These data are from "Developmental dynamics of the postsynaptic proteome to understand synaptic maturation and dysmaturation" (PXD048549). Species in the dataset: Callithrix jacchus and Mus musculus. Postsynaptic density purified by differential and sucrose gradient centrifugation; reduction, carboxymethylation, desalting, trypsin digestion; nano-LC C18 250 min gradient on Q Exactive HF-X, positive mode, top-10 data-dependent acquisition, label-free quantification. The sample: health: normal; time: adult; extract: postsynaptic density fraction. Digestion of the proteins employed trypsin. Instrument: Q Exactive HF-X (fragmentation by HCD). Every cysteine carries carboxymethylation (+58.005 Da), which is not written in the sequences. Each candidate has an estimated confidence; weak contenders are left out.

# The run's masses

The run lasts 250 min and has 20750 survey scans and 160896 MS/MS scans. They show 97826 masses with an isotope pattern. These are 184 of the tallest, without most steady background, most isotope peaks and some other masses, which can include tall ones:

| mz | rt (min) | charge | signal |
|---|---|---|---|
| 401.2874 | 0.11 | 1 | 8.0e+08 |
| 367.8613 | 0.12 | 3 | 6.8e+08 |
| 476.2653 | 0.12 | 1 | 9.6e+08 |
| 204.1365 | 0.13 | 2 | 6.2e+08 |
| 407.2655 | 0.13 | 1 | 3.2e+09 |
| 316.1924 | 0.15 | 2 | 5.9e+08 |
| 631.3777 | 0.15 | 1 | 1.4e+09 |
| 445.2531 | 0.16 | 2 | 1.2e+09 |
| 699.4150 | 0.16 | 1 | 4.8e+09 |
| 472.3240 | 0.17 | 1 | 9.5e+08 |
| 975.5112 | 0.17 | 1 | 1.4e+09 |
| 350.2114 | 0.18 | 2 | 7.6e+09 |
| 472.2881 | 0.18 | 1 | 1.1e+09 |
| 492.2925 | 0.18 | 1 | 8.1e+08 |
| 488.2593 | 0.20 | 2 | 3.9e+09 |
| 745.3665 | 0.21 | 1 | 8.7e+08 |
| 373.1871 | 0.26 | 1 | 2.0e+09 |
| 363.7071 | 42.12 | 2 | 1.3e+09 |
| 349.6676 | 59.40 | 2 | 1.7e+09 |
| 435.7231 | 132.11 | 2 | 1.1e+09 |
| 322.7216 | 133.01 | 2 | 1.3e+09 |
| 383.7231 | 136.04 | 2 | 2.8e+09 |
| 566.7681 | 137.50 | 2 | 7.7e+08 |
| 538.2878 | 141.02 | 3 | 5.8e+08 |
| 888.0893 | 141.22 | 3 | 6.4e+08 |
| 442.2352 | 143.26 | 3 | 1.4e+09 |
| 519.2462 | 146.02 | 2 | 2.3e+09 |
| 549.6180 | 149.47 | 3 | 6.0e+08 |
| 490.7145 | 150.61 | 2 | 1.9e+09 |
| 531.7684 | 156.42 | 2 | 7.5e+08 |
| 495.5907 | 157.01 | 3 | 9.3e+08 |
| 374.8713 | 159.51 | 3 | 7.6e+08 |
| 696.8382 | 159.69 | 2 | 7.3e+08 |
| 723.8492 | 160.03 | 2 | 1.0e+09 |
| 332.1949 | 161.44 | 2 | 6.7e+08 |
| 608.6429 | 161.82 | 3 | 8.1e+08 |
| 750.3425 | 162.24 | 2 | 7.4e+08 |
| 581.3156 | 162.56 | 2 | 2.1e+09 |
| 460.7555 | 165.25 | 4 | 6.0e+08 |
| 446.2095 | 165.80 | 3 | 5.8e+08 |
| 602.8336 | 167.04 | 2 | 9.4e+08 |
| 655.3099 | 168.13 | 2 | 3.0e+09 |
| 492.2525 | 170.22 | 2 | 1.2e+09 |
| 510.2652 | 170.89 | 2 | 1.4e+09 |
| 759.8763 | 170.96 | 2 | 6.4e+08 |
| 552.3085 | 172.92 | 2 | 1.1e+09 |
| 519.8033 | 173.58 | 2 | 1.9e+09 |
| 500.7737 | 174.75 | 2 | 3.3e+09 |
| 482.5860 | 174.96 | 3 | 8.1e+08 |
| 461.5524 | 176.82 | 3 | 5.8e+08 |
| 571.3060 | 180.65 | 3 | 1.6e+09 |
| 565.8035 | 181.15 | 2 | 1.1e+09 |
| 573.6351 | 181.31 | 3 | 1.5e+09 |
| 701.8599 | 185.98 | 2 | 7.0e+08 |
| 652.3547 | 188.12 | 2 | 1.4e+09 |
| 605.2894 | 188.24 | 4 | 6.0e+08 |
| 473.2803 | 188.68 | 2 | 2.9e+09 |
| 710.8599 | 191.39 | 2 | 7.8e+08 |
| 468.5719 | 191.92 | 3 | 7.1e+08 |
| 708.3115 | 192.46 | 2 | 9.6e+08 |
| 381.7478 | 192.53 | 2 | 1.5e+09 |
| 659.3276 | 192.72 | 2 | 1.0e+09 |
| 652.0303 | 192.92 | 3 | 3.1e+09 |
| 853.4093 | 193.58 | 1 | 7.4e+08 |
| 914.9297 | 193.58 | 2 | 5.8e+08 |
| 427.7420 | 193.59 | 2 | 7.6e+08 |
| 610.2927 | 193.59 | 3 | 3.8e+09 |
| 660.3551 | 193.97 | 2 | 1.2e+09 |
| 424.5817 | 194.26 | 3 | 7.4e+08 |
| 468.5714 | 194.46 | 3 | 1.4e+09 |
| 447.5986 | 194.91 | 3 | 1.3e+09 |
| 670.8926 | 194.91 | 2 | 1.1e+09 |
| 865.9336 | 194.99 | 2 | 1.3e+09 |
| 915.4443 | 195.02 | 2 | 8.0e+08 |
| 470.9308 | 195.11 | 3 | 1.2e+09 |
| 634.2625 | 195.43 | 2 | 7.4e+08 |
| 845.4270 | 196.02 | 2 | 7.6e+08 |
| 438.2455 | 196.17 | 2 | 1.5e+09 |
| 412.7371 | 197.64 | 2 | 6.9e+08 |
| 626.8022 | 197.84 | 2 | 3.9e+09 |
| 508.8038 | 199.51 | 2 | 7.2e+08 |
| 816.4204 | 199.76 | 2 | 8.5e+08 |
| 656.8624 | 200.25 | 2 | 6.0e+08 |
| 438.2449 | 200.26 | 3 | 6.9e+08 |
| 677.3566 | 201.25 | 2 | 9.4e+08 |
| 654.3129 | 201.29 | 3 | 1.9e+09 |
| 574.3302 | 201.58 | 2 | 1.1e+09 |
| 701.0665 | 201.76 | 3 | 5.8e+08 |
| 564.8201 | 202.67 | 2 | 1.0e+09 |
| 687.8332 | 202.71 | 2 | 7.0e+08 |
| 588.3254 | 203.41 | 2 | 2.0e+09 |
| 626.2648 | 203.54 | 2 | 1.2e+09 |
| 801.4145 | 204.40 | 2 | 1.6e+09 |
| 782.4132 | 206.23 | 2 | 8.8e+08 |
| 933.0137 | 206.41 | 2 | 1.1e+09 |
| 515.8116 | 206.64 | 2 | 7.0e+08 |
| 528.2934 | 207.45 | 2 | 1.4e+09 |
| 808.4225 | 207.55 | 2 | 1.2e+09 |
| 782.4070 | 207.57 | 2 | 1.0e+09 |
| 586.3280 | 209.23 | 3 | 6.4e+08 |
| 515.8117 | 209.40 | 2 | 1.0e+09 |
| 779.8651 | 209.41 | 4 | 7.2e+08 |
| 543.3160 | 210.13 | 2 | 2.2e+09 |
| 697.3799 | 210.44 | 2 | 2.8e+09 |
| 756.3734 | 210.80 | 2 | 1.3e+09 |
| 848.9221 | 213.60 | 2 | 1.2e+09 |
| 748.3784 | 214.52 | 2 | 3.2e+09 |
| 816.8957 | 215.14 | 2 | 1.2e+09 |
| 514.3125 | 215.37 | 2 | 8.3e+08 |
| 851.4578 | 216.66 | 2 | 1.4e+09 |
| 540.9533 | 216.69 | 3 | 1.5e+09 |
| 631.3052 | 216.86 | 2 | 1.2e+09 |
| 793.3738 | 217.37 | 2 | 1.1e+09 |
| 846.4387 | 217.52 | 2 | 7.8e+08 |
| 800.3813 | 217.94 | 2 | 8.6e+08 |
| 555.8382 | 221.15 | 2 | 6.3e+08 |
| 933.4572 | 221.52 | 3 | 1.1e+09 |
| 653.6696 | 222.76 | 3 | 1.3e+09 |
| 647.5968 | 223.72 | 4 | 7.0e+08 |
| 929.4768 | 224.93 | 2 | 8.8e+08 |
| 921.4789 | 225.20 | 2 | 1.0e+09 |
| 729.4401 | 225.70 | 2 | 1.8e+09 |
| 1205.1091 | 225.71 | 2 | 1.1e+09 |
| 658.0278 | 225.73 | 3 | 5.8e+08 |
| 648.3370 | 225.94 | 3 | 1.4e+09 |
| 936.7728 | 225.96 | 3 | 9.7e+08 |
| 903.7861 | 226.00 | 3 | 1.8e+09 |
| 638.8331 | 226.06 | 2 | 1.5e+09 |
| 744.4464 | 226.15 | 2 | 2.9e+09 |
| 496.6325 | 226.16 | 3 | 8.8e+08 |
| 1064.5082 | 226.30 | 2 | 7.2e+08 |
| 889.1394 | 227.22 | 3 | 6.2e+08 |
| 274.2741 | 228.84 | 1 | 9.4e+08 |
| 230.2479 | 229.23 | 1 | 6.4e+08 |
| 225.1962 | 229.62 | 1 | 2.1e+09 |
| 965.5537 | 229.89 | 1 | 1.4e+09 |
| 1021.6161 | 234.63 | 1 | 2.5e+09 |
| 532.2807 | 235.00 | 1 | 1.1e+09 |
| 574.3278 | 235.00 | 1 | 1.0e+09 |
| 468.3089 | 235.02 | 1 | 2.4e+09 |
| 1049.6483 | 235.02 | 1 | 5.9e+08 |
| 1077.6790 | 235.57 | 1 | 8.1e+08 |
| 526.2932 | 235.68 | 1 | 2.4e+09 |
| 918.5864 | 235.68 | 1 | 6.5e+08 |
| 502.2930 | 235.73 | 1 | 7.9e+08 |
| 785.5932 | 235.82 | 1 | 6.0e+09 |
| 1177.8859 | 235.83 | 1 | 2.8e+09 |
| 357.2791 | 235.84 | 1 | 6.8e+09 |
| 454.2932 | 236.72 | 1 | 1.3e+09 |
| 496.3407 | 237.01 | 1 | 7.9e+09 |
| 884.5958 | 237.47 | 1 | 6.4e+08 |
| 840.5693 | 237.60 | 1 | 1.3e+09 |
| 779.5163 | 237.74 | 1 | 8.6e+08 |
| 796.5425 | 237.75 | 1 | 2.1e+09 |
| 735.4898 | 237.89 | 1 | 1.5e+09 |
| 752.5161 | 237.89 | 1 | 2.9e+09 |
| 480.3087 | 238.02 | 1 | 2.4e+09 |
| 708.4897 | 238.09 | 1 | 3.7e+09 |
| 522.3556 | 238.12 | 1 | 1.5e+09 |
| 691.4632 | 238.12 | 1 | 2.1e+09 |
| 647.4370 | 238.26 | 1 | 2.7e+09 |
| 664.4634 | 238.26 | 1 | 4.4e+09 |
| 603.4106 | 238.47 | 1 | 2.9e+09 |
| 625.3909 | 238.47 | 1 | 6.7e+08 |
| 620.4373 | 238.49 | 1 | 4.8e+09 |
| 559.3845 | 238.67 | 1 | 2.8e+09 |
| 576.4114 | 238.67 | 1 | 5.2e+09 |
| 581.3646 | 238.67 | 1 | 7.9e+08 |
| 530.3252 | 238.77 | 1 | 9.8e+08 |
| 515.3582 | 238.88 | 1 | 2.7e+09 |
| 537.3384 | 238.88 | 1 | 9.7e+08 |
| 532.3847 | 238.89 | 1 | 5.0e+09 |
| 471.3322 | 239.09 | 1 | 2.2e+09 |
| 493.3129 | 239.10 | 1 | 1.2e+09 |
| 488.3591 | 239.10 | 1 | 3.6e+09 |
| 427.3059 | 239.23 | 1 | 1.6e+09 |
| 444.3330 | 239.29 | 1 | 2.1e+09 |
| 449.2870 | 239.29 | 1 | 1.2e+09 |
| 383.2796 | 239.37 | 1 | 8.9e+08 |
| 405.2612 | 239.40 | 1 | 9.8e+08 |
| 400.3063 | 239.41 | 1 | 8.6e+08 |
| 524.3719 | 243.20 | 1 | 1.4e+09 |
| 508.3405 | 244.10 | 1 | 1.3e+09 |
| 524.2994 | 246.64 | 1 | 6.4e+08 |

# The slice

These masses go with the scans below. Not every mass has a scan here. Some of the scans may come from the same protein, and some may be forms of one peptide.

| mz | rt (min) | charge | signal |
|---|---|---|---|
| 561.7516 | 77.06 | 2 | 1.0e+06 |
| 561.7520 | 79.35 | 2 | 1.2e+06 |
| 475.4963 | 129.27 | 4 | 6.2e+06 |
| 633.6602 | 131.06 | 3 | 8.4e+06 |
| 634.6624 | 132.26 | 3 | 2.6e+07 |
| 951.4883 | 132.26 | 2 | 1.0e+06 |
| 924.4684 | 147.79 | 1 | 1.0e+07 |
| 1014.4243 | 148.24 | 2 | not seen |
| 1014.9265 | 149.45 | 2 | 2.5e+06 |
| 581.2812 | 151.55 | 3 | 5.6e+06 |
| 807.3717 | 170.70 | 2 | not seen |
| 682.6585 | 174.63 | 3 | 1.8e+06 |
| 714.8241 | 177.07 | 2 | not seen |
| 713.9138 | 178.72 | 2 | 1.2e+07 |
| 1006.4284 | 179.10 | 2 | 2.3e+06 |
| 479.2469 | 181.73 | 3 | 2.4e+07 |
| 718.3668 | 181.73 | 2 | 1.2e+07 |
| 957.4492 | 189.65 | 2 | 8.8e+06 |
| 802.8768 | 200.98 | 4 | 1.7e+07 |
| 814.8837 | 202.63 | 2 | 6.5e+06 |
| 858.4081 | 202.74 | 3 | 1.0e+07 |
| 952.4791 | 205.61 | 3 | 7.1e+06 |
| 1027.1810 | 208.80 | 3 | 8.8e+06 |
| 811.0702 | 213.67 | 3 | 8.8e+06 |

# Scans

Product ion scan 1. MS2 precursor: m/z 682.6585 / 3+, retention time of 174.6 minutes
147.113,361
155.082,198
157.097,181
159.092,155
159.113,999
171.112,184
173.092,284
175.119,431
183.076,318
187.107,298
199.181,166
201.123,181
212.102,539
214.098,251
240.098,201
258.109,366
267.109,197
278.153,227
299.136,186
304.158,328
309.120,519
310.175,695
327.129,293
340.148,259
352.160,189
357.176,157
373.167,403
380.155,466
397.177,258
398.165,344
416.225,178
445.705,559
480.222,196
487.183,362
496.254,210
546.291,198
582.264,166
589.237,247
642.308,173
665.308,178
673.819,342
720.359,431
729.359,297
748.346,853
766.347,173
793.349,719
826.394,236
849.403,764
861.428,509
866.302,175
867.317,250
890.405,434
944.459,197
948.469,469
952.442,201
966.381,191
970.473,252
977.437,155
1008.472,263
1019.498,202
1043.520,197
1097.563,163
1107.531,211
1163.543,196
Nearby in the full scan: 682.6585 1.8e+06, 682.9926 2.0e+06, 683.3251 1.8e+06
Matched peaks: {"175.119": "y1", "212.102": "y3^2", "480.222": "y4", "793.349": "y7", "397.177": "y7^2", "890.405": "y8", "445.705": "y8^2", "977.437": "y9", "187.107": "b2", "970.473": "b9", "416.225": "y4-64", "952.442": "b9-18", "159.113": "a2", "582.264": "int PEFHA"}
Peptide: SVPEFHATTVSPPTDGM[+15.9949]TR 90%
Source protein: Microtubule associated protein 1A (MAP1A, F7HYN0)

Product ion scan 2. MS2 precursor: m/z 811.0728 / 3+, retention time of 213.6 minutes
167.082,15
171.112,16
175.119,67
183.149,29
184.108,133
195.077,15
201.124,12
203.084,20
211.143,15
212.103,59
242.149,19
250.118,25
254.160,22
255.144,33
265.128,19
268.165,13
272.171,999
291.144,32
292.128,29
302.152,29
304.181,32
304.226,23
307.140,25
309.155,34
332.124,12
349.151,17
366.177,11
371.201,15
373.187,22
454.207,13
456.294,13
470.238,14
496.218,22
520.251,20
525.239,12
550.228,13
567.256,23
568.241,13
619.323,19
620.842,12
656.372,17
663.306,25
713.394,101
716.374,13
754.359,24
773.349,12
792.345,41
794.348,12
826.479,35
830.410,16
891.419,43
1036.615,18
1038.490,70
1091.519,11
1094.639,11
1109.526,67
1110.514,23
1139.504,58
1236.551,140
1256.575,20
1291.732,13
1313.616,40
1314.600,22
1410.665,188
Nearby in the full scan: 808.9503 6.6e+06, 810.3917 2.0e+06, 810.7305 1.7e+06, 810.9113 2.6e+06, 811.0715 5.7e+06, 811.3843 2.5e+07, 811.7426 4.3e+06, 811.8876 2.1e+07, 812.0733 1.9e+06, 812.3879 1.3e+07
Matched peaks: {"175.119": "y1", "272.171": "y2", "456.294": "y4", "656.372": "y6", "713.394": "y7", "826.479": "y8", "1036.615": "y10", "1291.732": "y13", "203.084": "b2", "302.152": "b3", "254.160": "y2-18", "255.144": "y2-17", "171.112": "int LG", "183.149": "int PI-28", "211.143": "int PI", "242.149": "int LGA", "268.165": "int GPI"}
Peptide: AMVFETM[+15.9949]GAGEPTGPILGAEALPR 90%
Source protein: Microtubule associated protein 1A (MAP1A, F7HYN0)
Probably mixed in: NPPGFAFVEFEDPR, charge 2, m/z 811.39; its peaks: b2 212.103, b3 309.155, b4 366.177, y5 663.306, y7 891.419, y8 1038.490, y9 1109.526, y11 1313.616, y12 1410.665

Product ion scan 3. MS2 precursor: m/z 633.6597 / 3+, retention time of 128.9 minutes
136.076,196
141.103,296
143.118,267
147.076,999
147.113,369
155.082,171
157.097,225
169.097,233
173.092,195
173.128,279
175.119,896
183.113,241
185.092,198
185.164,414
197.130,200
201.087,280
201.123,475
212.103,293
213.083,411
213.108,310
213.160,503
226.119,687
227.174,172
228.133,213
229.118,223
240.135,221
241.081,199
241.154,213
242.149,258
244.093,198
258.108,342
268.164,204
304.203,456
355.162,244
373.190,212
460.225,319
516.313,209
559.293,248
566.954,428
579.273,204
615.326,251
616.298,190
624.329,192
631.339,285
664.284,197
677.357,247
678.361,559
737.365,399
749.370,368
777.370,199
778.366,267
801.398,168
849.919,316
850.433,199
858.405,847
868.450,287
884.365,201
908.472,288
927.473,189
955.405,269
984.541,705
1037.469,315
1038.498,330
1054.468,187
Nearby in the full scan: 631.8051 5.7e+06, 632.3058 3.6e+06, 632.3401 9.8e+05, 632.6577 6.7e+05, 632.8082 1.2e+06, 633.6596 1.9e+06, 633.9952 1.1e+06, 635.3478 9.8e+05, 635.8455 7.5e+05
Matched peaks: {"175.119": "y1", "516.313": "y4", "631.339": "y5", "984.541": "y8", "737.365": "y12^2", "801.398": "y13^2", "849.919": "y14^2", "566.954": "y14^3", "201.123": "b2", "183.113": "b2-18", "173.128": "a2"}
Peptide: ISPQEACKPQKDEVLR 90%
Source protein: Microtubule associated protein 1A (MAP1A, F7HYN0)

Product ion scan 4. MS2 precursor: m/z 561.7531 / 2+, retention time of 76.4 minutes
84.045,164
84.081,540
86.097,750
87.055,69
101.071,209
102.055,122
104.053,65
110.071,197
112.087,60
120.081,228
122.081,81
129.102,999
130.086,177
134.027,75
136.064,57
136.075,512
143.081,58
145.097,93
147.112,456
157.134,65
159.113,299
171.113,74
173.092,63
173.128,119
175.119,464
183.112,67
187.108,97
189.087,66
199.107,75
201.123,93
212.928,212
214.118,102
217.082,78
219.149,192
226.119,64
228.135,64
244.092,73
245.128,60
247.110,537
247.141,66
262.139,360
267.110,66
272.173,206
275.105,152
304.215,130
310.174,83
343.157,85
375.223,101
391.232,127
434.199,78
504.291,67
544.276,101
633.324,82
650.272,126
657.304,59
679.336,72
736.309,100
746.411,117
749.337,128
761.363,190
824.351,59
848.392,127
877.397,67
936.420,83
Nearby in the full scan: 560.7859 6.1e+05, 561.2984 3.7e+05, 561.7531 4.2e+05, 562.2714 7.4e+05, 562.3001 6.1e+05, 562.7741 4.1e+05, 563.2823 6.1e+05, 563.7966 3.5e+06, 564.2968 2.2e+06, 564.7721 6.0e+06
Matched peaks: {"147.112": "y1", "761.363": "y7", "848.392": "y8", "275.105": "b2", "129.102": "y1-18", "130.086": "y1-17", "134.027": "a1", "247.110": "a2", "84.081": "immonium K-17", "86.097": "immonium L/I"}
Peptide: CLSPDDSTVK 90%
Source protein: Microtubule associated protein 1A (MAP1A, F7HYN0)
Probably mixed in: FVQVSEDSGR, charge 2, m/z 562.27; its peaks: y1 175.119, y4 434.199, y6 650.272, y7 749.337, y8 877.397

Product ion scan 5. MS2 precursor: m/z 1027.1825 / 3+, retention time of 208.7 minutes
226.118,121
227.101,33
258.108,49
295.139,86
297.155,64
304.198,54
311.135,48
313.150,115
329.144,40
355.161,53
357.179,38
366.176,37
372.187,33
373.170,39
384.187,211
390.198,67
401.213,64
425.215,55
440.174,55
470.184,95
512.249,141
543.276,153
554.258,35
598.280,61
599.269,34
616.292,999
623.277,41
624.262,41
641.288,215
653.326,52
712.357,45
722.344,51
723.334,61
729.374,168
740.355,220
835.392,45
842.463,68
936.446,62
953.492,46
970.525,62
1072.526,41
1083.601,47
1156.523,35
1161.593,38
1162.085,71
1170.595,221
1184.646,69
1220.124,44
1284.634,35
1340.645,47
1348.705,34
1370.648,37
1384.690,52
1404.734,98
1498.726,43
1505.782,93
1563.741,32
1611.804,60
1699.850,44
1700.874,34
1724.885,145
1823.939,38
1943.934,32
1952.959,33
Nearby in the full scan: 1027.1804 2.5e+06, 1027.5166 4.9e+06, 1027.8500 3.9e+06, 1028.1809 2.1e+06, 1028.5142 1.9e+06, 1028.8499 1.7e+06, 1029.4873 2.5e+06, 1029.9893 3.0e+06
Matched peaks: {"390.198": "y3", "616.292": "y5", "729.374": "y6", "842.463": "y7", "970.525": "y8", "1083.601": "y9", "1184.646": "y10", "1404.734": "y12", "1505.782": "y13", "1699.850": "y15", "1943.934": "y17", "1072.526": "y19^2", "1170.595": "y21^2", "1220.124": "y22^2", "1284.634": "y23^2", "313.150": "b3", "384.187": "b4", "512.249": "b5", "641.288": "b6", "740.355": "b7", "372.187": "y3-18", "373.170": "y3-17", "598.280": "y5-18", "599.269": "y5-17", "712.357": "y6-17", "953.492": "y8-17", "1161.593": "y21-18^2", "1162.085": "y21-17^2", "295.139": "b3-18", "366.176": "b4-18", "623.277": "b6-18", "624.262": "b6-17", "722.344": "b7-18", "723.334": "b7-17", "226.118": "int PQ", "227.101": "int PE", "258.108": "int QE", "297.155": "int PQA", "311.135": "int AQE-18", "329.144": "int AQE", "355.161": "int PEQ", "357.179": "int QEV", "425.215": "int PQAQ", "470.184": "int PEQD", "554.258": "int PQAQE", "653.326": "int PQAQEV"}
Peptide: SPQAQEVPVSIDEGHTGYTIQLLPEQDK 99%
Source protein: Microtubule associated protein 1A (MAP1A, F7HYN0)

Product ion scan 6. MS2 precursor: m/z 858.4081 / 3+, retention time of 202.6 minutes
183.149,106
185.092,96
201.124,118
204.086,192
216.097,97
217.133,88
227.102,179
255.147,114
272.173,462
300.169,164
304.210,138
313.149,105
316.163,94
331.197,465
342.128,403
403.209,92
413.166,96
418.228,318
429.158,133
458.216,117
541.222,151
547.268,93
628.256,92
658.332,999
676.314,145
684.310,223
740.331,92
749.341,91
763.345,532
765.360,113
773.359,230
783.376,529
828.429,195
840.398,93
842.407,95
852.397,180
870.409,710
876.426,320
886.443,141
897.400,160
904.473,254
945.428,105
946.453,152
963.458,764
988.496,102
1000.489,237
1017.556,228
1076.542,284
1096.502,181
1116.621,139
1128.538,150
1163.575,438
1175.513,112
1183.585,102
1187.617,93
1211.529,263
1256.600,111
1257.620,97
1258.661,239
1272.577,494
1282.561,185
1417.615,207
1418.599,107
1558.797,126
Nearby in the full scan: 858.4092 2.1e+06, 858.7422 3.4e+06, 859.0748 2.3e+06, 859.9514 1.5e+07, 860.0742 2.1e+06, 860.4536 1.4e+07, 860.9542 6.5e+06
Matched peaks: {"331.197": "y3", "418.228": "y4", "547.268": "y5", "676.314": "y6", "763.345": "y7", "876.426": "y8", "963.458": "y9", "1076.542": "y10", "1163.575": "y11", "852.397": "y16^2", "458.216": "b3", "684.310": "b5", "783.376": "b6", "870.409": "b7", "1096.502": "b9", "1211.529": "b10", "1282.561": "b11", "765.360": "b6-18", "740.331": "b13-18^2", "185.092": "int SP", "201.124": "int SL", "216.097": "int QS", "227.102": "int PE", "342.128": "int PED", "413.166": "int PEDA", "429.158": "int SPED", "541.222": "int PEDAQ", "628.256": "int PEDAQS"}
Peptide: DRWPEVSPEDAQSLSLSEESPSK 99%
Source protein: Microtubule associated protein 1A (MAP1A, F7HYN0)

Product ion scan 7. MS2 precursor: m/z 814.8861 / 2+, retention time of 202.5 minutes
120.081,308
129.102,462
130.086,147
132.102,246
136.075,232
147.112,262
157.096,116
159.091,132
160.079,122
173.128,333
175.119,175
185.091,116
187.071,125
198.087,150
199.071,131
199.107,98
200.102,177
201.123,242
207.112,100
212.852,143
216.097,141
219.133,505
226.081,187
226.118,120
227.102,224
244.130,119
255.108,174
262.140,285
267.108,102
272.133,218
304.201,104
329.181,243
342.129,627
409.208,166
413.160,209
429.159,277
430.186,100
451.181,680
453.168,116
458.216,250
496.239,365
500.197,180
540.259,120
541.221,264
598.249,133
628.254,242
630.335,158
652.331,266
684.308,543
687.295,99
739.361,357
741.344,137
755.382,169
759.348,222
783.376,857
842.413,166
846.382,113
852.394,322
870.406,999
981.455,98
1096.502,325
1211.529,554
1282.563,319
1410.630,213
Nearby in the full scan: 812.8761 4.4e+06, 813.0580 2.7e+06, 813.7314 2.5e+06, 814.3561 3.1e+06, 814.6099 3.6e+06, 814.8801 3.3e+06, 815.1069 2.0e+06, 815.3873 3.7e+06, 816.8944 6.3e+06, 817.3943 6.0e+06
Relative to scan 6, the neutral mass is about 944.44 Da lighter. Shared peaks include scan 6's b3, b5, b6, b7, b9, b10 and b11. Shifted by that mass: scan 6's y10 to 132.102 (y1 here), y11 to 219.133 (y2 here).
Matched peaks: {"132.102": "y1", "219.133": "y2", "759.348": "y7", "846.382": "y8", "272.133": "b2", "458.216": "b3", "684.308": "b5", "783.376": "b6", "870.406": "b7", "1096.502": "b9", "1211.529": "b10", "1282.563": "b11", "1410.630": "b12", "201.123": "y2-18", "329.181": "y3-18", "741.344": "y7-18", "255.108": "b2-17", "852.394": "b7-18", "755.382": "a6", "842.413": "a7", "157.096": "int SP-28", "185.091": "int SP", "187.071": "int DA", "198.087": "int QS-18", "199.107": "int PE-28", "200.102": "int AQ", "216.097": "int QS", "227.102": "int PE", "342.129": "int PED", "429.159": "int SPED", "541.221": "int PEDAQ", "628.254": "int PEDAQS", "159.091": "immonium W"}
Peptide: DRWPEVSPEDAQSL 99%
Source protein: Microtubule associated protein 1A (MAP1A, F7HYN0)

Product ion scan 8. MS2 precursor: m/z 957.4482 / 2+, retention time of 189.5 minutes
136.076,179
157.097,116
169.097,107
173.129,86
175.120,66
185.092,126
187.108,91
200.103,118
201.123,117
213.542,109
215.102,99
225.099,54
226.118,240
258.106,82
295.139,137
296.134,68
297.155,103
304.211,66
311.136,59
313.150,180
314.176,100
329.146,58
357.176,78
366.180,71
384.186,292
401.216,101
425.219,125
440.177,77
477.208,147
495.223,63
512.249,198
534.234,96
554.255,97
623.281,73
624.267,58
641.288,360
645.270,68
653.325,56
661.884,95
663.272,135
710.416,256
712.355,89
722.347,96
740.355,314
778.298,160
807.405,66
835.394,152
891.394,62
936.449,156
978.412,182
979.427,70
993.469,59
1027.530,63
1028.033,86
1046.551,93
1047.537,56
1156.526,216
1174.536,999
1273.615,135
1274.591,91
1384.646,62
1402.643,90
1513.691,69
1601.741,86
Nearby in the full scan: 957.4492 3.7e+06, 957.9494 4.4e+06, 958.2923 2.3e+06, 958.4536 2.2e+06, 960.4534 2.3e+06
Compared with scan 5, the neutral mass is about 1165.64 Da lighter. Recurring here: that scan's b3, b4, b5, b6 and b7. Shifted by that mass: scan 5's y17 to 778.298 (y7 here).
Matched peaks: {"477.208": "y4", "534.234": "y5", "663.272": "y6", "778.298": "y7", "978.412": "y9", "1174.536": "y11", "1402.643": "y13", "1601.741": "y15", "185.092": "b2", "313.150": "b3", "384.186": "b4", "512.249": "b5", "641.288": "b6", "740.355": "b7", "1156.526": "y11-18", "1384.646": "y13-18", "295.139": "b3-18", "366.180": "b4-18", "495.223": "b5-17", "623.281": "b6-18", "624.267": "b6-17", "722.347": "b7-18", "157.097": "a2", "169.097": "int VS-18", "173.129": "int SI-28", "187.108": "int VS", "200.103": "int QA", "201.123": "int SI", "226.118": "int PQ", "258.106": "int QE", "296.134": "int GHT", "297.155": "int PQA", "311.136": "int AQE-18", "329.146": "int AQE", "357.176": "int QEV", "554.255": "int PQAQE", "653.325": "int PQAQEV", "136.076": "immonium Y"}
Peptide: SPQAQEVPVSIDEGHTGY 99%
Source protein: Microtubule associated protein 1A (MAP1A, F7HYN0)

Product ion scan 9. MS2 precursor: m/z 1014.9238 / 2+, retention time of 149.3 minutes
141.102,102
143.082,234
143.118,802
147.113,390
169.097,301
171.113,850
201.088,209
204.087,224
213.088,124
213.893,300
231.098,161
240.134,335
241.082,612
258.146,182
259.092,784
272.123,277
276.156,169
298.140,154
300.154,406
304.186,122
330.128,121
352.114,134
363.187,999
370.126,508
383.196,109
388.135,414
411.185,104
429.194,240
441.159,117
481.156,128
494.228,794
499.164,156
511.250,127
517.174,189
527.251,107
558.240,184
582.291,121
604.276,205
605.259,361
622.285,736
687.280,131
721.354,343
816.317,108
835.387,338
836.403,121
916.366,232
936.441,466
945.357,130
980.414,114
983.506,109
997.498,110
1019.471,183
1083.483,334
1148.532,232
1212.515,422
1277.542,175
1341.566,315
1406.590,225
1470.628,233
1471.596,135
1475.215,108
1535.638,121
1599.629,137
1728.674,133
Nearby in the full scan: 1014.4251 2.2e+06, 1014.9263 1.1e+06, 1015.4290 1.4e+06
Matched peaks: {"147.113": "y1", "276.156": "y2", "363.187": "y3", "494.228": "y4", "622.285": "y5", "721.354": "y6", "835.387": "y7", "936.441": "y8", "1083.483": "y9", "1212.515": "y10", "1341.566": "y11", "1470.628": "y12", "1599.629": "y13", "1728.674": "y14", "171.113": "b2", "300.154": "b3", "429.194": "b4", "558.240": "b5", "687.280": "b6", "816.317": "b7", "945.357": "b8", "1406.590": "b12", "258.146": "y2-18", "604.276": "y5-18", "605.259": "y5-17", "411.185": "b4-18", "143.118": "a2", "231.098": "int EE-28", "241.082": "int EE-18", "259.092": "int EE", "370.126": "int EEE-18", "388.135": "int EEE", "517.174": "int EEEE"}
Peptide: AVEEEEEEM[+15.9949]TNVQMSEK via the M+1 peak 99%
Source protein: Microtubule associated protein 1A (MAP1A, F7HYN0)

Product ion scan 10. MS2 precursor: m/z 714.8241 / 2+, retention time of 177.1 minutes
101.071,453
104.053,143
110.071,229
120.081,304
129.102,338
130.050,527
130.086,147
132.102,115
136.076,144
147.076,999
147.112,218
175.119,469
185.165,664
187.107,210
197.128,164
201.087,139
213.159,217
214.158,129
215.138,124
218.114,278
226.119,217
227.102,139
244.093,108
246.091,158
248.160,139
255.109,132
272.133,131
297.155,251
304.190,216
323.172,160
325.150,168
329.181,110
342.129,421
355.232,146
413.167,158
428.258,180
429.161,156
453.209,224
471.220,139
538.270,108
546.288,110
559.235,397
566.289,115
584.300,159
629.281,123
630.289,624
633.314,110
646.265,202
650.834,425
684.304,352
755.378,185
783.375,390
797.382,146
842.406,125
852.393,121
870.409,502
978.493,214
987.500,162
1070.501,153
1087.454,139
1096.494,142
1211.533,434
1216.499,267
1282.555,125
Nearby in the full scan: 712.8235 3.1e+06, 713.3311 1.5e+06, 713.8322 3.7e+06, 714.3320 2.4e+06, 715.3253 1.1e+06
Against scan 7, the neutral mass is about 200.12 Da lighter. The peaks in common include that scan's b2, b5, b6, b7, b9, b10 and b11. Shifted by that mass: that scan's y7 to 559.235 (y5 here), y8 to 646.265 (y6 here).
Matched peaks: {"147.076": "y1", "218.114": "y2", "559.235": "y5", "646.265": "y6", "272.133": "b2", "684.304": "b5", "783.375": "b6", "870.409": "b7", "1096.494": "b9", "1211.533": "b10", "1282.555": "b11", "130.050": "y1-17", "201.087": "y2-17", "255.109": "b2-17", "852.393": "b7-18", "755.378": "a6", "842.406": "a7", "342.129": "int PED", "413.167": "int PEDA", "429.161": "int SPED", "101.071": "immonium Q"}
Peptide: DRWPEVSPEDAQ 99%
Source protein: Microtubule associated protein 1A (MAP1A, F7HYN0)

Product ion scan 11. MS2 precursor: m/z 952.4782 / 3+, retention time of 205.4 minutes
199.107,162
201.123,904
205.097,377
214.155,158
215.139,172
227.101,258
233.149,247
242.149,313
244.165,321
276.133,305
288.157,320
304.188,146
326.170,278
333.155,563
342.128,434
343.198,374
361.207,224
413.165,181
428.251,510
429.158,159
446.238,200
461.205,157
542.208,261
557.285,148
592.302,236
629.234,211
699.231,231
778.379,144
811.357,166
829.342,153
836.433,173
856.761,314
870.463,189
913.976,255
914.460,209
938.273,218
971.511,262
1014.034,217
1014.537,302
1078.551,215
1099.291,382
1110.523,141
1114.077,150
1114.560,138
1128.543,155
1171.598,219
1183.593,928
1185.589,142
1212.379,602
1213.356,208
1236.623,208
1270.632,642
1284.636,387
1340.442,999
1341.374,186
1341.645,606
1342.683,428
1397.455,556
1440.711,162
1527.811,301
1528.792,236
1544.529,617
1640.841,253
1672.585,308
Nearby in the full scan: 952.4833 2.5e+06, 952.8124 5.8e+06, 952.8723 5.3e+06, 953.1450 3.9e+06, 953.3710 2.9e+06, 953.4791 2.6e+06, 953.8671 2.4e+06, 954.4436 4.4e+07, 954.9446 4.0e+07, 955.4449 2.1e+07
Matched peaks: {"244.165": "y2", "428.251": "y4", "557.285": "y5", "343.198": "y6^2", "870.463": "y8", "971.511": "y9", "1183.593": "y11", "592.302": "y11^2", "1270.632": "y12", "1341.645": "y13", "1440.711": "y14", "1640.841": "y16", "913.976": "y18^2", "1014.034": "y20^2", "1078.551": "y21^2", "1114.077": "y22^2", "1171.598": "y23^2", "1284.636": "y25^2", "856.761": "y25^3", "201.123": "b2", "288.157": "b3", "829.342": "b8", "811.357": "b8-18", "342.128": "int PED", "413.165": "int PEDA", "429.158": "int SPED", "542.208": "int PEDAE", "1014.537": "y20^2 M+1"}
Peptide: SLSPEDAESLSVLSVASPDTANKEPSPK 99%
Source protein: Microtubule associated protein 1A (MAP1A, F7HYN0)

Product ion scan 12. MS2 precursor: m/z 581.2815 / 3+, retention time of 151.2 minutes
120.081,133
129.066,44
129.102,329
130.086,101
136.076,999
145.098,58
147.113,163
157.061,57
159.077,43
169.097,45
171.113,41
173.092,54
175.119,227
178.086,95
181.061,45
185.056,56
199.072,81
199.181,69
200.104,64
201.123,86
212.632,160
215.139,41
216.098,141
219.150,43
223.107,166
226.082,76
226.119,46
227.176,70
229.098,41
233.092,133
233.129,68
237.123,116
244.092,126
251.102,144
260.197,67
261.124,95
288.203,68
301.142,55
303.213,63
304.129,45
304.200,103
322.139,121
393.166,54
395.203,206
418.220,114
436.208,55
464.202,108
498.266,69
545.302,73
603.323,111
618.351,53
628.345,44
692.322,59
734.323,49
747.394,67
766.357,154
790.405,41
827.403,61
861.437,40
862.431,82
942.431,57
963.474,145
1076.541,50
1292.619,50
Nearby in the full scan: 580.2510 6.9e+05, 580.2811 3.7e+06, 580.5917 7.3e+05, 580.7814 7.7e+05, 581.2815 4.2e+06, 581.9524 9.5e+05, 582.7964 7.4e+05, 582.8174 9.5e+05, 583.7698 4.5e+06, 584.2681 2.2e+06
Matched peaks: {"147.113": "y1", "303.213": "y2", "618.351": "y5", "747.394": "y6", "862.431": "y7", "963.474": "y8", "1076.541": "y9", "1292.619": "y11", "251.102": "b2", "322.139": "b3", "129.102": "y1-18", "130.086": "y1-17", "233.092": "b2-18", "304.129": "b3-18", "223.107": "a2", "136.076": "immonium Y"}
Peptide: YSAQTDITDESLDRK 99%
Source protein: Microtubule associated protein 1A (MAP1A, F7HYN0)

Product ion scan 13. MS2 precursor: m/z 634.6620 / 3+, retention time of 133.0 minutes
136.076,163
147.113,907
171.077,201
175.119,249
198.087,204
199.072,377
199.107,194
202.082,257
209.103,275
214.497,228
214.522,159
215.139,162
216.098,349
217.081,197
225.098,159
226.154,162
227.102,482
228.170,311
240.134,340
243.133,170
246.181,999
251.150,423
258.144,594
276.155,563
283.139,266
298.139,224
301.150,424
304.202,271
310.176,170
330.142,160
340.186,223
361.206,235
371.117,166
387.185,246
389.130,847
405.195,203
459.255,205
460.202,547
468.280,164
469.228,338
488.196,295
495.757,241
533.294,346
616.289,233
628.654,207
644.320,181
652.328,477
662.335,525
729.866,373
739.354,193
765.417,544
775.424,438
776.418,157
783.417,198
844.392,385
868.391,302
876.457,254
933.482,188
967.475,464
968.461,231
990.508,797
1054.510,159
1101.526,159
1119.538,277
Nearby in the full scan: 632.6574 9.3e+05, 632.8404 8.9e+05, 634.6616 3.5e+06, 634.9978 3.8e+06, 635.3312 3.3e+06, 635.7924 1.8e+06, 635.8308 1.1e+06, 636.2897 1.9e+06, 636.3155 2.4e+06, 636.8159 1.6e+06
Matched peaks: {"147.113": "y1", "276.155": "y2", "405.195": "y3", "533.294": "y4", "662.335": "y5", "775.424": "y6", "876.457": "y7", "933.482": "y8", "990.508": "y9", "495.757": "y9^2", "1119.538": "y10", "729.866": "y13^2", "217.081": "b2", "783.417": "b7", "258.144": "y2-18", "387.185": "y3-18", "644.320": "y5-18", "1101.526": "y10-18", "199.072": "b2-18", "298.139": "b3-18", "652.328": "b6-18", "765.417": "b7-18", "628.654": "precursor-18^3", "198.087": "int GGT-18", "199.107": "int PE-28", "215.139": "int TL", "216.098": "int GGT", "226.154": "int KP", "227.102": "int PE", "228.170": "int VK", "243.133": "int EL", "340.186": "int PEL", "468.280": "int KPEL", "469.228": "int PELE"}
Peptide: ESVKPELEGGTLEKEEK 99%
Source protein: Microtubule associated protein 1A (MAP1A, F7HYN0)

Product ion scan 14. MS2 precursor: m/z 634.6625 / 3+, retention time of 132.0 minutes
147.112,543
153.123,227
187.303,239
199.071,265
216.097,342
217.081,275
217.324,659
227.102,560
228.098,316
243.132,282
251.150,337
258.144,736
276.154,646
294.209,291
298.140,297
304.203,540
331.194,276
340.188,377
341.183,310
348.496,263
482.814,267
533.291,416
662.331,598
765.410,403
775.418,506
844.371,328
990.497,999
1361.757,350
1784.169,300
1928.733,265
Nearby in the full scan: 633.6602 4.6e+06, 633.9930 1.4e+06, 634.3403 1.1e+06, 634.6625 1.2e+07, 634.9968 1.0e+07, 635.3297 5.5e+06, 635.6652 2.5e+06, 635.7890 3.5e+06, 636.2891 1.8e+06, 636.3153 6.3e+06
Same precursor as scan 13. Recurring here: that scan's b2, y1, y2, y4, y5, y6 and y9.
Matched peaks: {"147.112": "y1", "276.154": "y2", "533.291": "y4", "662.331": "y5", "775.418": "y6", "990.497": "y9", "217.081": "b2", "258.144": "y2-18", "199.071": "b2-18", "298.140": "b3-18", "765.410": "b7-18", "216.097": "int GGT", "227.102": "int PE", "243.132": "int EL"}
Peptide: ESVKPELEGGTLEKEEK 90%
Source protein: Microtubule associated protein 1A (MAP1A, F7HYN0)

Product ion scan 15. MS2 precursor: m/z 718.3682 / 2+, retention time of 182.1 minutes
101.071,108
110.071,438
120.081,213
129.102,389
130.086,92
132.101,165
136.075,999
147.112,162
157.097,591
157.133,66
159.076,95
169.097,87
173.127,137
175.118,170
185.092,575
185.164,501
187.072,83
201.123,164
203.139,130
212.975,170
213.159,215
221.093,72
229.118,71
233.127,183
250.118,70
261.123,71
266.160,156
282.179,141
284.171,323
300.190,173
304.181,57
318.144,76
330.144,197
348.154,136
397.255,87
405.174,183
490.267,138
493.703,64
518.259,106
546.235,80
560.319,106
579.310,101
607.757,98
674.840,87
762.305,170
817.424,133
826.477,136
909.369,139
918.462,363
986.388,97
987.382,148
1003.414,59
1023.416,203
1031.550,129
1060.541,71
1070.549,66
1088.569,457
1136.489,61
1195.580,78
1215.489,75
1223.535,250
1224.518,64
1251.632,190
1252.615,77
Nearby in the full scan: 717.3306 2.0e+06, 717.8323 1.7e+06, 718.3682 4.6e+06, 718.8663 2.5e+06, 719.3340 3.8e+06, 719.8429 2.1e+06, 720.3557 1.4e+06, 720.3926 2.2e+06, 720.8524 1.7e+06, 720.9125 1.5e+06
Matched peaks: {"147.112": "y1", "284.171": "y2", "397.255": "y3", "560.319": "y4", "817.424": "y6", "918.462": "y7", "1031.550": "y8", "1088.569": "y9", "1251.632": "y10", "674.840": "y11^2", "185.092": "b2", "348.154": "b3", "405.174": "b4", "518.259": "b5", "129.102": "y1-18", "130.086": "y1-17", "266.160": "y2-18", "330.144": "b3-18", "157.097": "a2", "490.267": "a5", "221.093": "int YG", "233.127": "int PY-28", "261.123": "int PY", "318.144": "int PYG", "101.071": "immonium Q", "110.071": "immonium H", "136.075": "immonium Y"}
Peptide: SPYGLTEQYLHK 99%
Source protein: Microtubule associated protein 1A (MAP1A, F7HYN0)

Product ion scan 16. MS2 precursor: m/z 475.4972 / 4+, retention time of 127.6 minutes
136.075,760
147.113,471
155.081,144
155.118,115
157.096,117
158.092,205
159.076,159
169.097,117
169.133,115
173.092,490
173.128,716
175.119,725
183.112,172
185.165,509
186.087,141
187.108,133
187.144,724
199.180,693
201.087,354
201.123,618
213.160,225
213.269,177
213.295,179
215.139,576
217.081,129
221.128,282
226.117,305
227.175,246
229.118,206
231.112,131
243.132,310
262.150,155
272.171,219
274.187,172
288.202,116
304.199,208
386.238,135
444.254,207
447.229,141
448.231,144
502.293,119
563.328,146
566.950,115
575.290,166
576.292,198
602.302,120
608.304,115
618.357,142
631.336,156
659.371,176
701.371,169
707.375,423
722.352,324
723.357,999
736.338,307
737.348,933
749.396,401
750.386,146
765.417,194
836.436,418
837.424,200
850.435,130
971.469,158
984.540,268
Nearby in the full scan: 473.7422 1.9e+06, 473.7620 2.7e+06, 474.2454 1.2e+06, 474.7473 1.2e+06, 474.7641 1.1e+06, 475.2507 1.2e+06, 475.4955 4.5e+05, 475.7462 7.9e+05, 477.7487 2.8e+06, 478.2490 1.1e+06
The same neutral mass as scan 3, in a different charge state. The peaks in common include that scan's b2, y1, y5, y8 and y14^3.
Matched peaks: {"175.119": "y1", "288.202": "y2", "631.336": "y5", "444.254": "y7^2", "984.540": "y8", "566.950": "y14^3", "201.123": "b2", "158.092": "y1-17", "183.112": "b2-18", "608.304": "b6-18", "173.128": "a2"}
Peptide: ISPQEACKPQKDEVLR 90%
Source protein: Microtubule associated protein 1A (MAP1A, F7HYN0)

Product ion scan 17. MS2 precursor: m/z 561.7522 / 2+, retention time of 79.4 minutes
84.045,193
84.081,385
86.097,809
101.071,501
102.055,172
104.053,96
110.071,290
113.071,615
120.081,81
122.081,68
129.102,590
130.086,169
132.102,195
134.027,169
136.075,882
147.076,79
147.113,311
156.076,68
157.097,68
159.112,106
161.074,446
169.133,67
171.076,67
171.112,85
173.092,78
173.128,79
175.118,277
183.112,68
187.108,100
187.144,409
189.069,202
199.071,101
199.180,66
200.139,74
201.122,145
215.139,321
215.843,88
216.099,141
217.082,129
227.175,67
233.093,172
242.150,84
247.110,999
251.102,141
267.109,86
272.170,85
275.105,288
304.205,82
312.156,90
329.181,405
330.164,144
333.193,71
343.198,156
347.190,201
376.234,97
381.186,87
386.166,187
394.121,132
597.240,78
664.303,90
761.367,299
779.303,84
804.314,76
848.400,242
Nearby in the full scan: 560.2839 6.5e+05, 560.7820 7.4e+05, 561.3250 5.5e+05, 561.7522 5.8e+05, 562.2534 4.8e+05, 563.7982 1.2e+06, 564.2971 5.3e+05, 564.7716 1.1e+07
The same precursor as scan 4, but 3 min later. The peaks in common include scan 4's b2, y1, y7 and y8.
Matched peaks: {"147.113": "y1", "761.367": "y7", "381.186": "y7^2", "848.400": "y8", "275.105": "b2", "129.102": "y1-18", "130.086": "y1-17", "134.027": "a1", "247.110": "a2", "84.081": "immonium K-17", "86.097": "immonium L/I"}
Peptide: CLSPDDSTVK 90%
Source protein: Microtubule associated protein 1A (MAP1A, F7HYN0)

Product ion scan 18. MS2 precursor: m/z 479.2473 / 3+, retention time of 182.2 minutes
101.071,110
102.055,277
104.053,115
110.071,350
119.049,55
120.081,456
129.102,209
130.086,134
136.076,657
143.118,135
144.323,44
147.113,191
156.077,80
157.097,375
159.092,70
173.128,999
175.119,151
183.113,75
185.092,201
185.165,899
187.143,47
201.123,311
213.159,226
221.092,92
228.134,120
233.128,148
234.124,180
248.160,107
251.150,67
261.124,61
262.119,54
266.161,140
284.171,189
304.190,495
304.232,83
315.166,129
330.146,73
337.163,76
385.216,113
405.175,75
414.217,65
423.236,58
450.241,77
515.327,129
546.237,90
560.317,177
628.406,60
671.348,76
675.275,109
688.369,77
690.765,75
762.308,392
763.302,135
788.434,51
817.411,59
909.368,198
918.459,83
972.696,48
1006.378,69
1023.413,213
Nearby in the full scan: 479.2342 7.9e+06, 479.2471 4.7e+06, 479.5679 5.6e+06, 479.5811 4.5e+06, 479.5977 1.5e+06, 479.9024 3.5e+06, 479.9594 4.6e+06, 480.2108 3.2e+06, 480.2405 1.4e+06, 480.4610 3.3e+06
Same neutral mass as scan 15, in a different charge state and at about the same time. Recurring here: scan 15's b2, b4, y1, y2, y4, y6 and y7.
Matched peaks: {"147.113": "y1", "284.171": "y2", "560.317": "y4", "688.369": "y5", "817.411": "y6", "918.459": "y7", "185.092": "b2", "405.175": "b4", "129.102": "y1-18", "130.086": "y1-17", "266.161": "y2-18", "671.348": "y5-17", "330.146": "b3-18", "157.097": "a2", "101.071": "immonium Q", "102.055": "immonium E", "110.071": "immonium H", "136.076": "immonium Y"}
Peptide: SPYGLTEQYLHK 99%
Source protein: Microtubule associated protein 1A (MAP1A, F7HYN0)
Probably mixed in: VLSLNFSECHTK, charge 3, m/z 479.23; its peaks: b2 213.159, y2 248.160, y3 385.216, y5 675.275, y6 762.308, y7 909.368, y8 1023.413

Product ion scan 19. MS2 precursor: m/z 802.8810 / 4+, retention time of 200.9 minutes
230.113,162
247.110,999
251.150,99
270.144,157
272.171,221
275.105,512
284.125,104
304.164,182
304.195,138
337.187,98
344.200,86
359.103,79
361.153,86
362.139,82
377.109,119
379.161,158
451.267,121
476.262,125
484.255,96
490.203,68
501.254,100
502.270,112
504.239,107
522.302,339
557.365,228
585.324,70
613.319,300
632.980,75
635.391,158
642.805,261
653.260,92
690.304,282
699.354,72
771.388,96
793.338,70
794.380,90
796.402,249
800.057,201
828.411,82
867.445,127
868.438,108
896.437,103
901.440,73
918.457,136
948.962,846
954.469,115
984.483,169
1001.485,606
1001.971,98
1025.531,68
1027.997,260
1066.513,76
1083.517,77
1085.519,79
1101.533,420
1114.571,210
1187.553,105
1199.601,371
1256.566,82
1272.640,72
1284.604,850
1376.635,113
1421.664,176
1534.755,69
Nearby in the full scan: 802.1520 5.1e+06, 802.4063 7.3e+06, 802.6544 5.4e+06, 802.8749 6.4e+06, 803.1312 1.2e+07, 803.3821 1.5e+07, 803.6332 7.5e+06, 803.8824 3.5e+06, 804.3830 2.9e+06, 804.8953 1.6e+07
Matched peaks: {"304.164": "y2", "504.239": "y4", "690.304": "y6", "1001.485": "y9", "501.254": "y9^2", "1187.553": "y11", "1284.604": "y12", "642.805": "y12^2", "1421.664": "y13", "1534.755": "y14", "948.962": "y18^2", "632.980": "y18^3", "984.483": "y19^2", "1027.997": "y20^2", "1101.533": "y21^2", "1199.601": "y23^2", "800.057": "y23^3", "275.105": "b2", "362.139": "b3", "490.203": "b4", "653.260": "b5", "247.110": "a2", "251.150": "int LH", "284.125": "int PGE", "359.103": "int CSQ-18", "361.153": "int SQY-18", "377.109": "int CSQ", "379.161": "int SQY", "476.262": "int PGHAL", "613.319": "int PGHALH"}
Peptide: LCSQYGTPVFSAPGHALHPGEPTLGEAEER 99%
Source protein: Microtubule associated protein 1A (MAP1A, F7HYN0)
Probably mixed in: NSKPVHTTILNPHIHLM[+15.9949]GDESACIAYIR, charge 4, m/z 801.90; its peaks: y3 451.267, y4 522.302, y5 635.391, y6 796.402, y8 954.469, y9 1083.517

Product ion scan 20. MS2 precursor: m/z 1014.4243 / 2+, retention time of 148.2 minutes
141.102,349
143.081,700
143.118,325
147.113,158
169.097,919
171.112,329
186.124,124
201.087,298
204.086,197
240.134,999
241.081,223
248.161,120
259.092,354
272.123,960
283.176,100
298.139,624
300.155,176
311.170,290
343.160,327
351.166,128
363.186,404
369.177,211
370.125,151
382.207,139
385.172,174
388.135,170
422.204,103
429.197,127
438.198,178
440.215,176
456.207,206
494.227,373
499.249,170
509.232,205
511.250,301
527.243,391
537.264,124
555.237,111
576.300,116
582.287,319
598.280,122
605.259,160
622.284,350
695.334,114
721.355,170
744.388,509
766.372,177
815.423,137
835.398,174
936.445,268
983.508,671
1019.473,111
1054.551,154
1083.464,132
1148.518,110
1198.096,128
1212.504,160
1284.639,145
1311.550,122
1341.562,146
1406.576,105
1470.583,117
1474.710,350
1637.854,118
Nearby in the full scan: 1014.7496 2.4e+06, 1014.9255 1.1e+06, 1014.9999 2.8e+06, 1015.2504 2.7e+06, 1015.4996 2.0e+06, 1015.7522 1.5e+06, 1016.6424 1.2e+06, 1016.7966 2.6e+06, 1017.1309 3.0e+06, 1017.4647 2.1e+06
Matched peaks: {"147.113": "y1", "363.186": "y3", "494.227": "y4", "622.284": "y5", "721.355": "y6", "835.398": "y7", "936.445": "y8", "1341.562": "y11", "171.112": "b2", "300.155": "b3", "429.197": "b4", "1406.576": "b12", "605.259": "y5-17", "1148.518": "y10-64", "143.118": "a2", "370.125": "int EEE-18", "388.135": "int EEE"}
Peptide: AVEEEEEEM[+15.9949]TNVQMSEK 99%
Source protein: Microtubule associated protein 1A (MAP1A, F7HYN0)

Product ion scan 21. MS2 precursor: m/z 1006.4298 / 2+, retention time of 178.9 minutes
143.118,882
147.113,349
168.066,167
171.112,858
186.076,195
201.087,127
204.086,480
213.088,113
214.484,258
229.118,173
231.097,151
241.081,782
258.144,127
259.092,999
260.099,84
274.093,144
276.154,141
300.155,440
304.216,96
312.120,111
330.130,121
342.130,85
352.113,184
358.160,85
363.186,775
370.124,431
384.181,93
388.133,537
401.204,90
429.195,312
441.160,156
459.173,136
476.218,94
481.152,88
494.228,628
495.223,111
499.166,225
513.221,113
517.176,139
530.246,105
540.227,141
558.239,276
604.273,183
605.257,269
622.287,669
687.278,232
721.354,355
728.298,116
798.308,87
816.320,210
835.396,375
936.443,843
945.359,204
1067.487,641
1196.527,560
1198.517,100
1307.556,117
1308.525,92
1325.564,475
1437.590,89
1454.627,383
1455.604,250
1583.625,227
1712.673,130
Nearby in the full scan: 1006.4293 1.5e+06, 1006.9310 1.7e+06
Relative to scan 20, this peptide measures about 15.99 Da lighter. Shared peaks include scan 20's b4, y1, y3, y4, y5, y6, y7 and y8. Moved by the same mass: scan 20's y11 to 1325.564.
Matched peaks: {"147.113": "y1", "276.154": "y2", "363.186": "y3", "494.228": "y4", "622.287": "y5", "721.354": "y6", "835.396": "y7", "936.443": "y8", "1067.487": "y9", "1196.527": "y10", "1325.564": "y11", "1454.627": "y12", "1712.673": "y14", "171.112": "b2", "300.155": "b3", "429.195": "b4", "558.239": "b5", "687.278": "b6", "816.320": "b7", "945.359": "b8", "258.144": "y2-18", "476.218": "y4-18", "604.273": "y5-18", "605.257": "y5-17", "1307.556": "y11-18", "1308.525": "y11-17", "1437.590": "y12-17", "540.227": "b5-18", "798.308": "b7-18", "143.118": "a2", "401.204": "a4", "530.246": "a5", "229.118": "int VE", "231.097": "int EE-28", "241.081": "int EE-18", "259.092": "int EE", "358.160": "int VEE", "370.124": "int EEE-18", "388.133": "int EEE", "517.176": "int EEEE"}
Peptide: AVEEEEEEMTNVQMSEK 99%
Source protein: Microtubule associated protein 1A (MAP1A, F7HYN0)

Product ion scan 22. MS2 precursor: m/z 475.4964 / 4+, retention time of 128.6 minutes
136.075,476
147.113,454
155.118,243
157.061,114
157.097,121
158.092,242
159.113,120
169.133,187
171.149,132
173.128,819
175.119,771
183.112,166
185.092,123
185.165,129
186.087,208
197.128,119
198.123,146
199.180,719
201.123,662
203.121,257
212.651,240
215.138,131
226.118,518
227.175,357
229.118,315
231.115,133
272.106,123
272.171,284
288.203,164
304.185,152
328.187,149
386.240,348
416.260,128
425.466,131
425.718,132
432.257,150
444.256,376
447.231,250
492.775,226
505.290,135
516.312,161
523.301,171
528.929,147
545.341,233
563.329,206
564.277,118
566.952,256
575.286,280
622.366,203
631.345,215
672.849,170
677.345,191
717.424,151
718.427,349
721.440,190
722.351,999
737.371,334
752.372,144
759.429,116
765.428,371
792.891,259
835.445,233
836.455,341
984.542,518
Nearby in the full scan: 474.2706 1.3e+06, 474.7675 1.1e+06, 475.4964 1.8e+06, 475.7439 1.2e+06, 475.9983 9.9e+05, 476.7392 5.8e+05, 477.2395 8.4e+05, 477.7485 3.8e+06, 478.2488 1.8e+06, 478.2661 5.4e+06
Same neutral mass as scan 3, at another charge and at about the same time. Recurring here: that scan's b2, y1, y4, y5, y8, y12^2 and y14^3.
Matched peaks: {"175.119": "y1", "288.203": "y2", "516.312": "y4", "631.345": "y5", "759.429": "y6", "984.542": "y8", "492.775": "y8^2", "672.849": "y11^2", "737.371": "y12^2", "566.952": "y14^3", "425.466": "y14^4", "201.123": "b2", "158.092": "y1-17", "792.891": "y13-17^2", "183.112": "b2-18", "173.128": "a2", "425.718": "y14^4 M+1"}
Peptide: ISPQEACKPQKDEVLR 99%
Source protein: Microtubule associated protein 1A (MAP1A, F7HYN0)

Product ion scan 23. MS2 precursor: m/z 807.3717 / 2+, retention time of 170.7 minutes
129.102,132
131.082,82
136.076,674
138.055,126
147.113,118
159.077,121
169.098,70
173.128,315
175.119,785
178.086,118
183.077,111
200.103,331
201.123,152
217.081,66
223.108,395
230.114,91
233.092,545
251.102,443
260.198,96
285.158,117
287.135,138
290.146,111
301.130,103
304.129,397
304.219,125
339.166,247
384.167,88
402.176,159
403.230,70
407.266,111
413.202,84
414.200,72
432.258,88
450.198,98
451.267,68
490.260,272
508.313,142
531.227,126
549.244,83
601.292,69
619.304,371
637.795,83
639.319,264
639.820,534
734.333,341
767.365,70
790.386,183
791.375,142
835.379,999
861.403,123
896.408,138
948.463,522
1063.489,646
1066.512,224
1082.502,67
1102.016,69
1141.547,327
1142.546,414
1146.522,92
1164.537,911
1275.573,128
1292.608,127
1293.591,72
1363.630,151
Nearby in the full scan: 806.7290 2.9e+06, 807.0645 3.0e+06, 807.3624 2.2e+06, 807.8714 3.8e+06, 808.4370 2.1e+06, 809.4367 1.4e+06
Compared with scan 12, the neutral mass is about 128.09 Da lighter. Recurring here: that scan's b2. Moved by the same mass: that scan's y2 to 175.119 (y1 here), y5 to 490.260 (y4 here), y6 to 619.304 (y5 here), y7 to 734.333 (y6 here), y8 to 835.379 (y7 here).
Matched peaks: {"175.119": "y1", "290.146": "y2", "403.230": "y3", "490.260": "y4", "619.304": "y5", "734.333": "y6", "835.379": "y7", "948.463": "y8", "1063.489": "y9", "1164.537": "y10", "1363.630": "y12", "251.102": "b2", "450.198": "b4", "601.292": "y5-18", "1146.522": "y10-18", "1275.573": "y11-17", "637.795": "y11-18^2", "233.092": "b2-18", "304.129": "b3-18", "223.108": "a2", "131.082": "int SA-28", "159.077": "int SA", "173.128": "int SL-28", "200.103": "int AQ", "201.123": "int SL", "217.081": "int TD", "230.114": "int QT", "287.135": "int SAQ", "136.076": "immonium Y"}
Peptide: YSAQTDITDESLDR 99%
Source protein: Microtubule associated protein 1A (MAP1A, F7HYN0)

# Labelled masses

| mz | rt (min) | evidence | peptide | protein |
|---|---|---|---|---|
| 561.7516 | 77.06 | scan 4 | CLSPDDSTVK | MAP1A |
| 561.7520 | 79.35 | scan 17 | CLSPDDSTVK | MAP1A |
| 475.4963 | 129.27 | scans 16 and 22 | ISPQEACKPQKDEVLR | MAP1A |
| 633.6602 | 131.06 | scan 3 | ISPQEACKPQKDEVLR | MAP1A |
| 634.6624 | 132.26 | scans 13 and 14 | ESVKPELEGGTLEKEEK | MAP1A |
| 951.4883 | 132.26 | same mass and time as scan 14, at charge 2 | ESVKPELEGGTLEKEEK | MAP1A |
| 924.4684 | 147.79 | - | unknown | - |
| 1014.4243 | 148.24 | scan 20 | AVEEEEEEM[+15.9949]TNVQMSEK | MAP1A |
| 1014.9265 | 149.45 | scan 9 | AVEEEEEEM[+15.9949]TNVQMSEK via the M+1 peak | MAP1A |
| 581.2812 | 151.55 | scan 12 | YSAQTDITDESLDRK | MAP1A |
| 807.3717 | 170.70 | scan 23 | YSAQTDITDESLDR | MAP1A |
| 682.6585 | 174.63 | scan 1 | SVPEFHATTVSPPTDGM[+15.9949]TR | MAP1A |
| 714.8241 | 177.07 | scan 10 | DRWPEVSPEDAQ | MAP1A |
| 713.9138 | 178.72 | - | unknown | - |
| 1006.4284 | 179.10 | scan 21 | AVEEEEEEMTNVQMSEK | MAP1A |
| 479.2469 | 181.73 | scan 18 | SPYGLTEQYLHK | MAP1A |
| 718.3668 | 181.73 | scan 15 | SPYGLTEQYLHK | MAP1A |
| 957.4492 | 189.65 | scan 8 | SPQAQEVPVSIDEGHTGY | MAP1A |
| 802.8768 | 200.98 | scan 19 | LCSQYGTPVFSAPGHALHPGEPTLGEAEER | MAP1A |
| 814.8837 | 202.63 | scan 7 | DRWPEVSPEDAQSL | MAP1A |
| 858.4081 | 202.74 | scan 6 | DRWPEVSPEDAQSLSLSEESPSK | MAP1A |
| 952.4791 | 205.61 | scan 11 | SLSPEDAESLSVLSVASPDTANKEPSPK | MAP1A |
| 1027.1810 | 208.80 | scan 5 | SPQAQEVPVSIDEGHTGYTIQLLPEQDK | MAP1A |
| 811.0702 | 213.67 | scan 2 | AMVFETM[+15.9949]GAGEPTGPILGAEALPR | MAP1A |

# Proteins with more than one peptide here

- Scans 1, 2, 3, 4, 5, 6, 7, 8, 9, 10, 11, 12, 13, 14, 15, 16, 17, 18, 19, 20, 21, 22 and 23: 16 peptides of Microtubule associated protein 1A (MAP1A, F7HYN0). These scans cover residues 1175-1231, 1285-1301, 1307-1358, 1362-1377, 1382-1444 and 1492-1525 of its 3042 residues.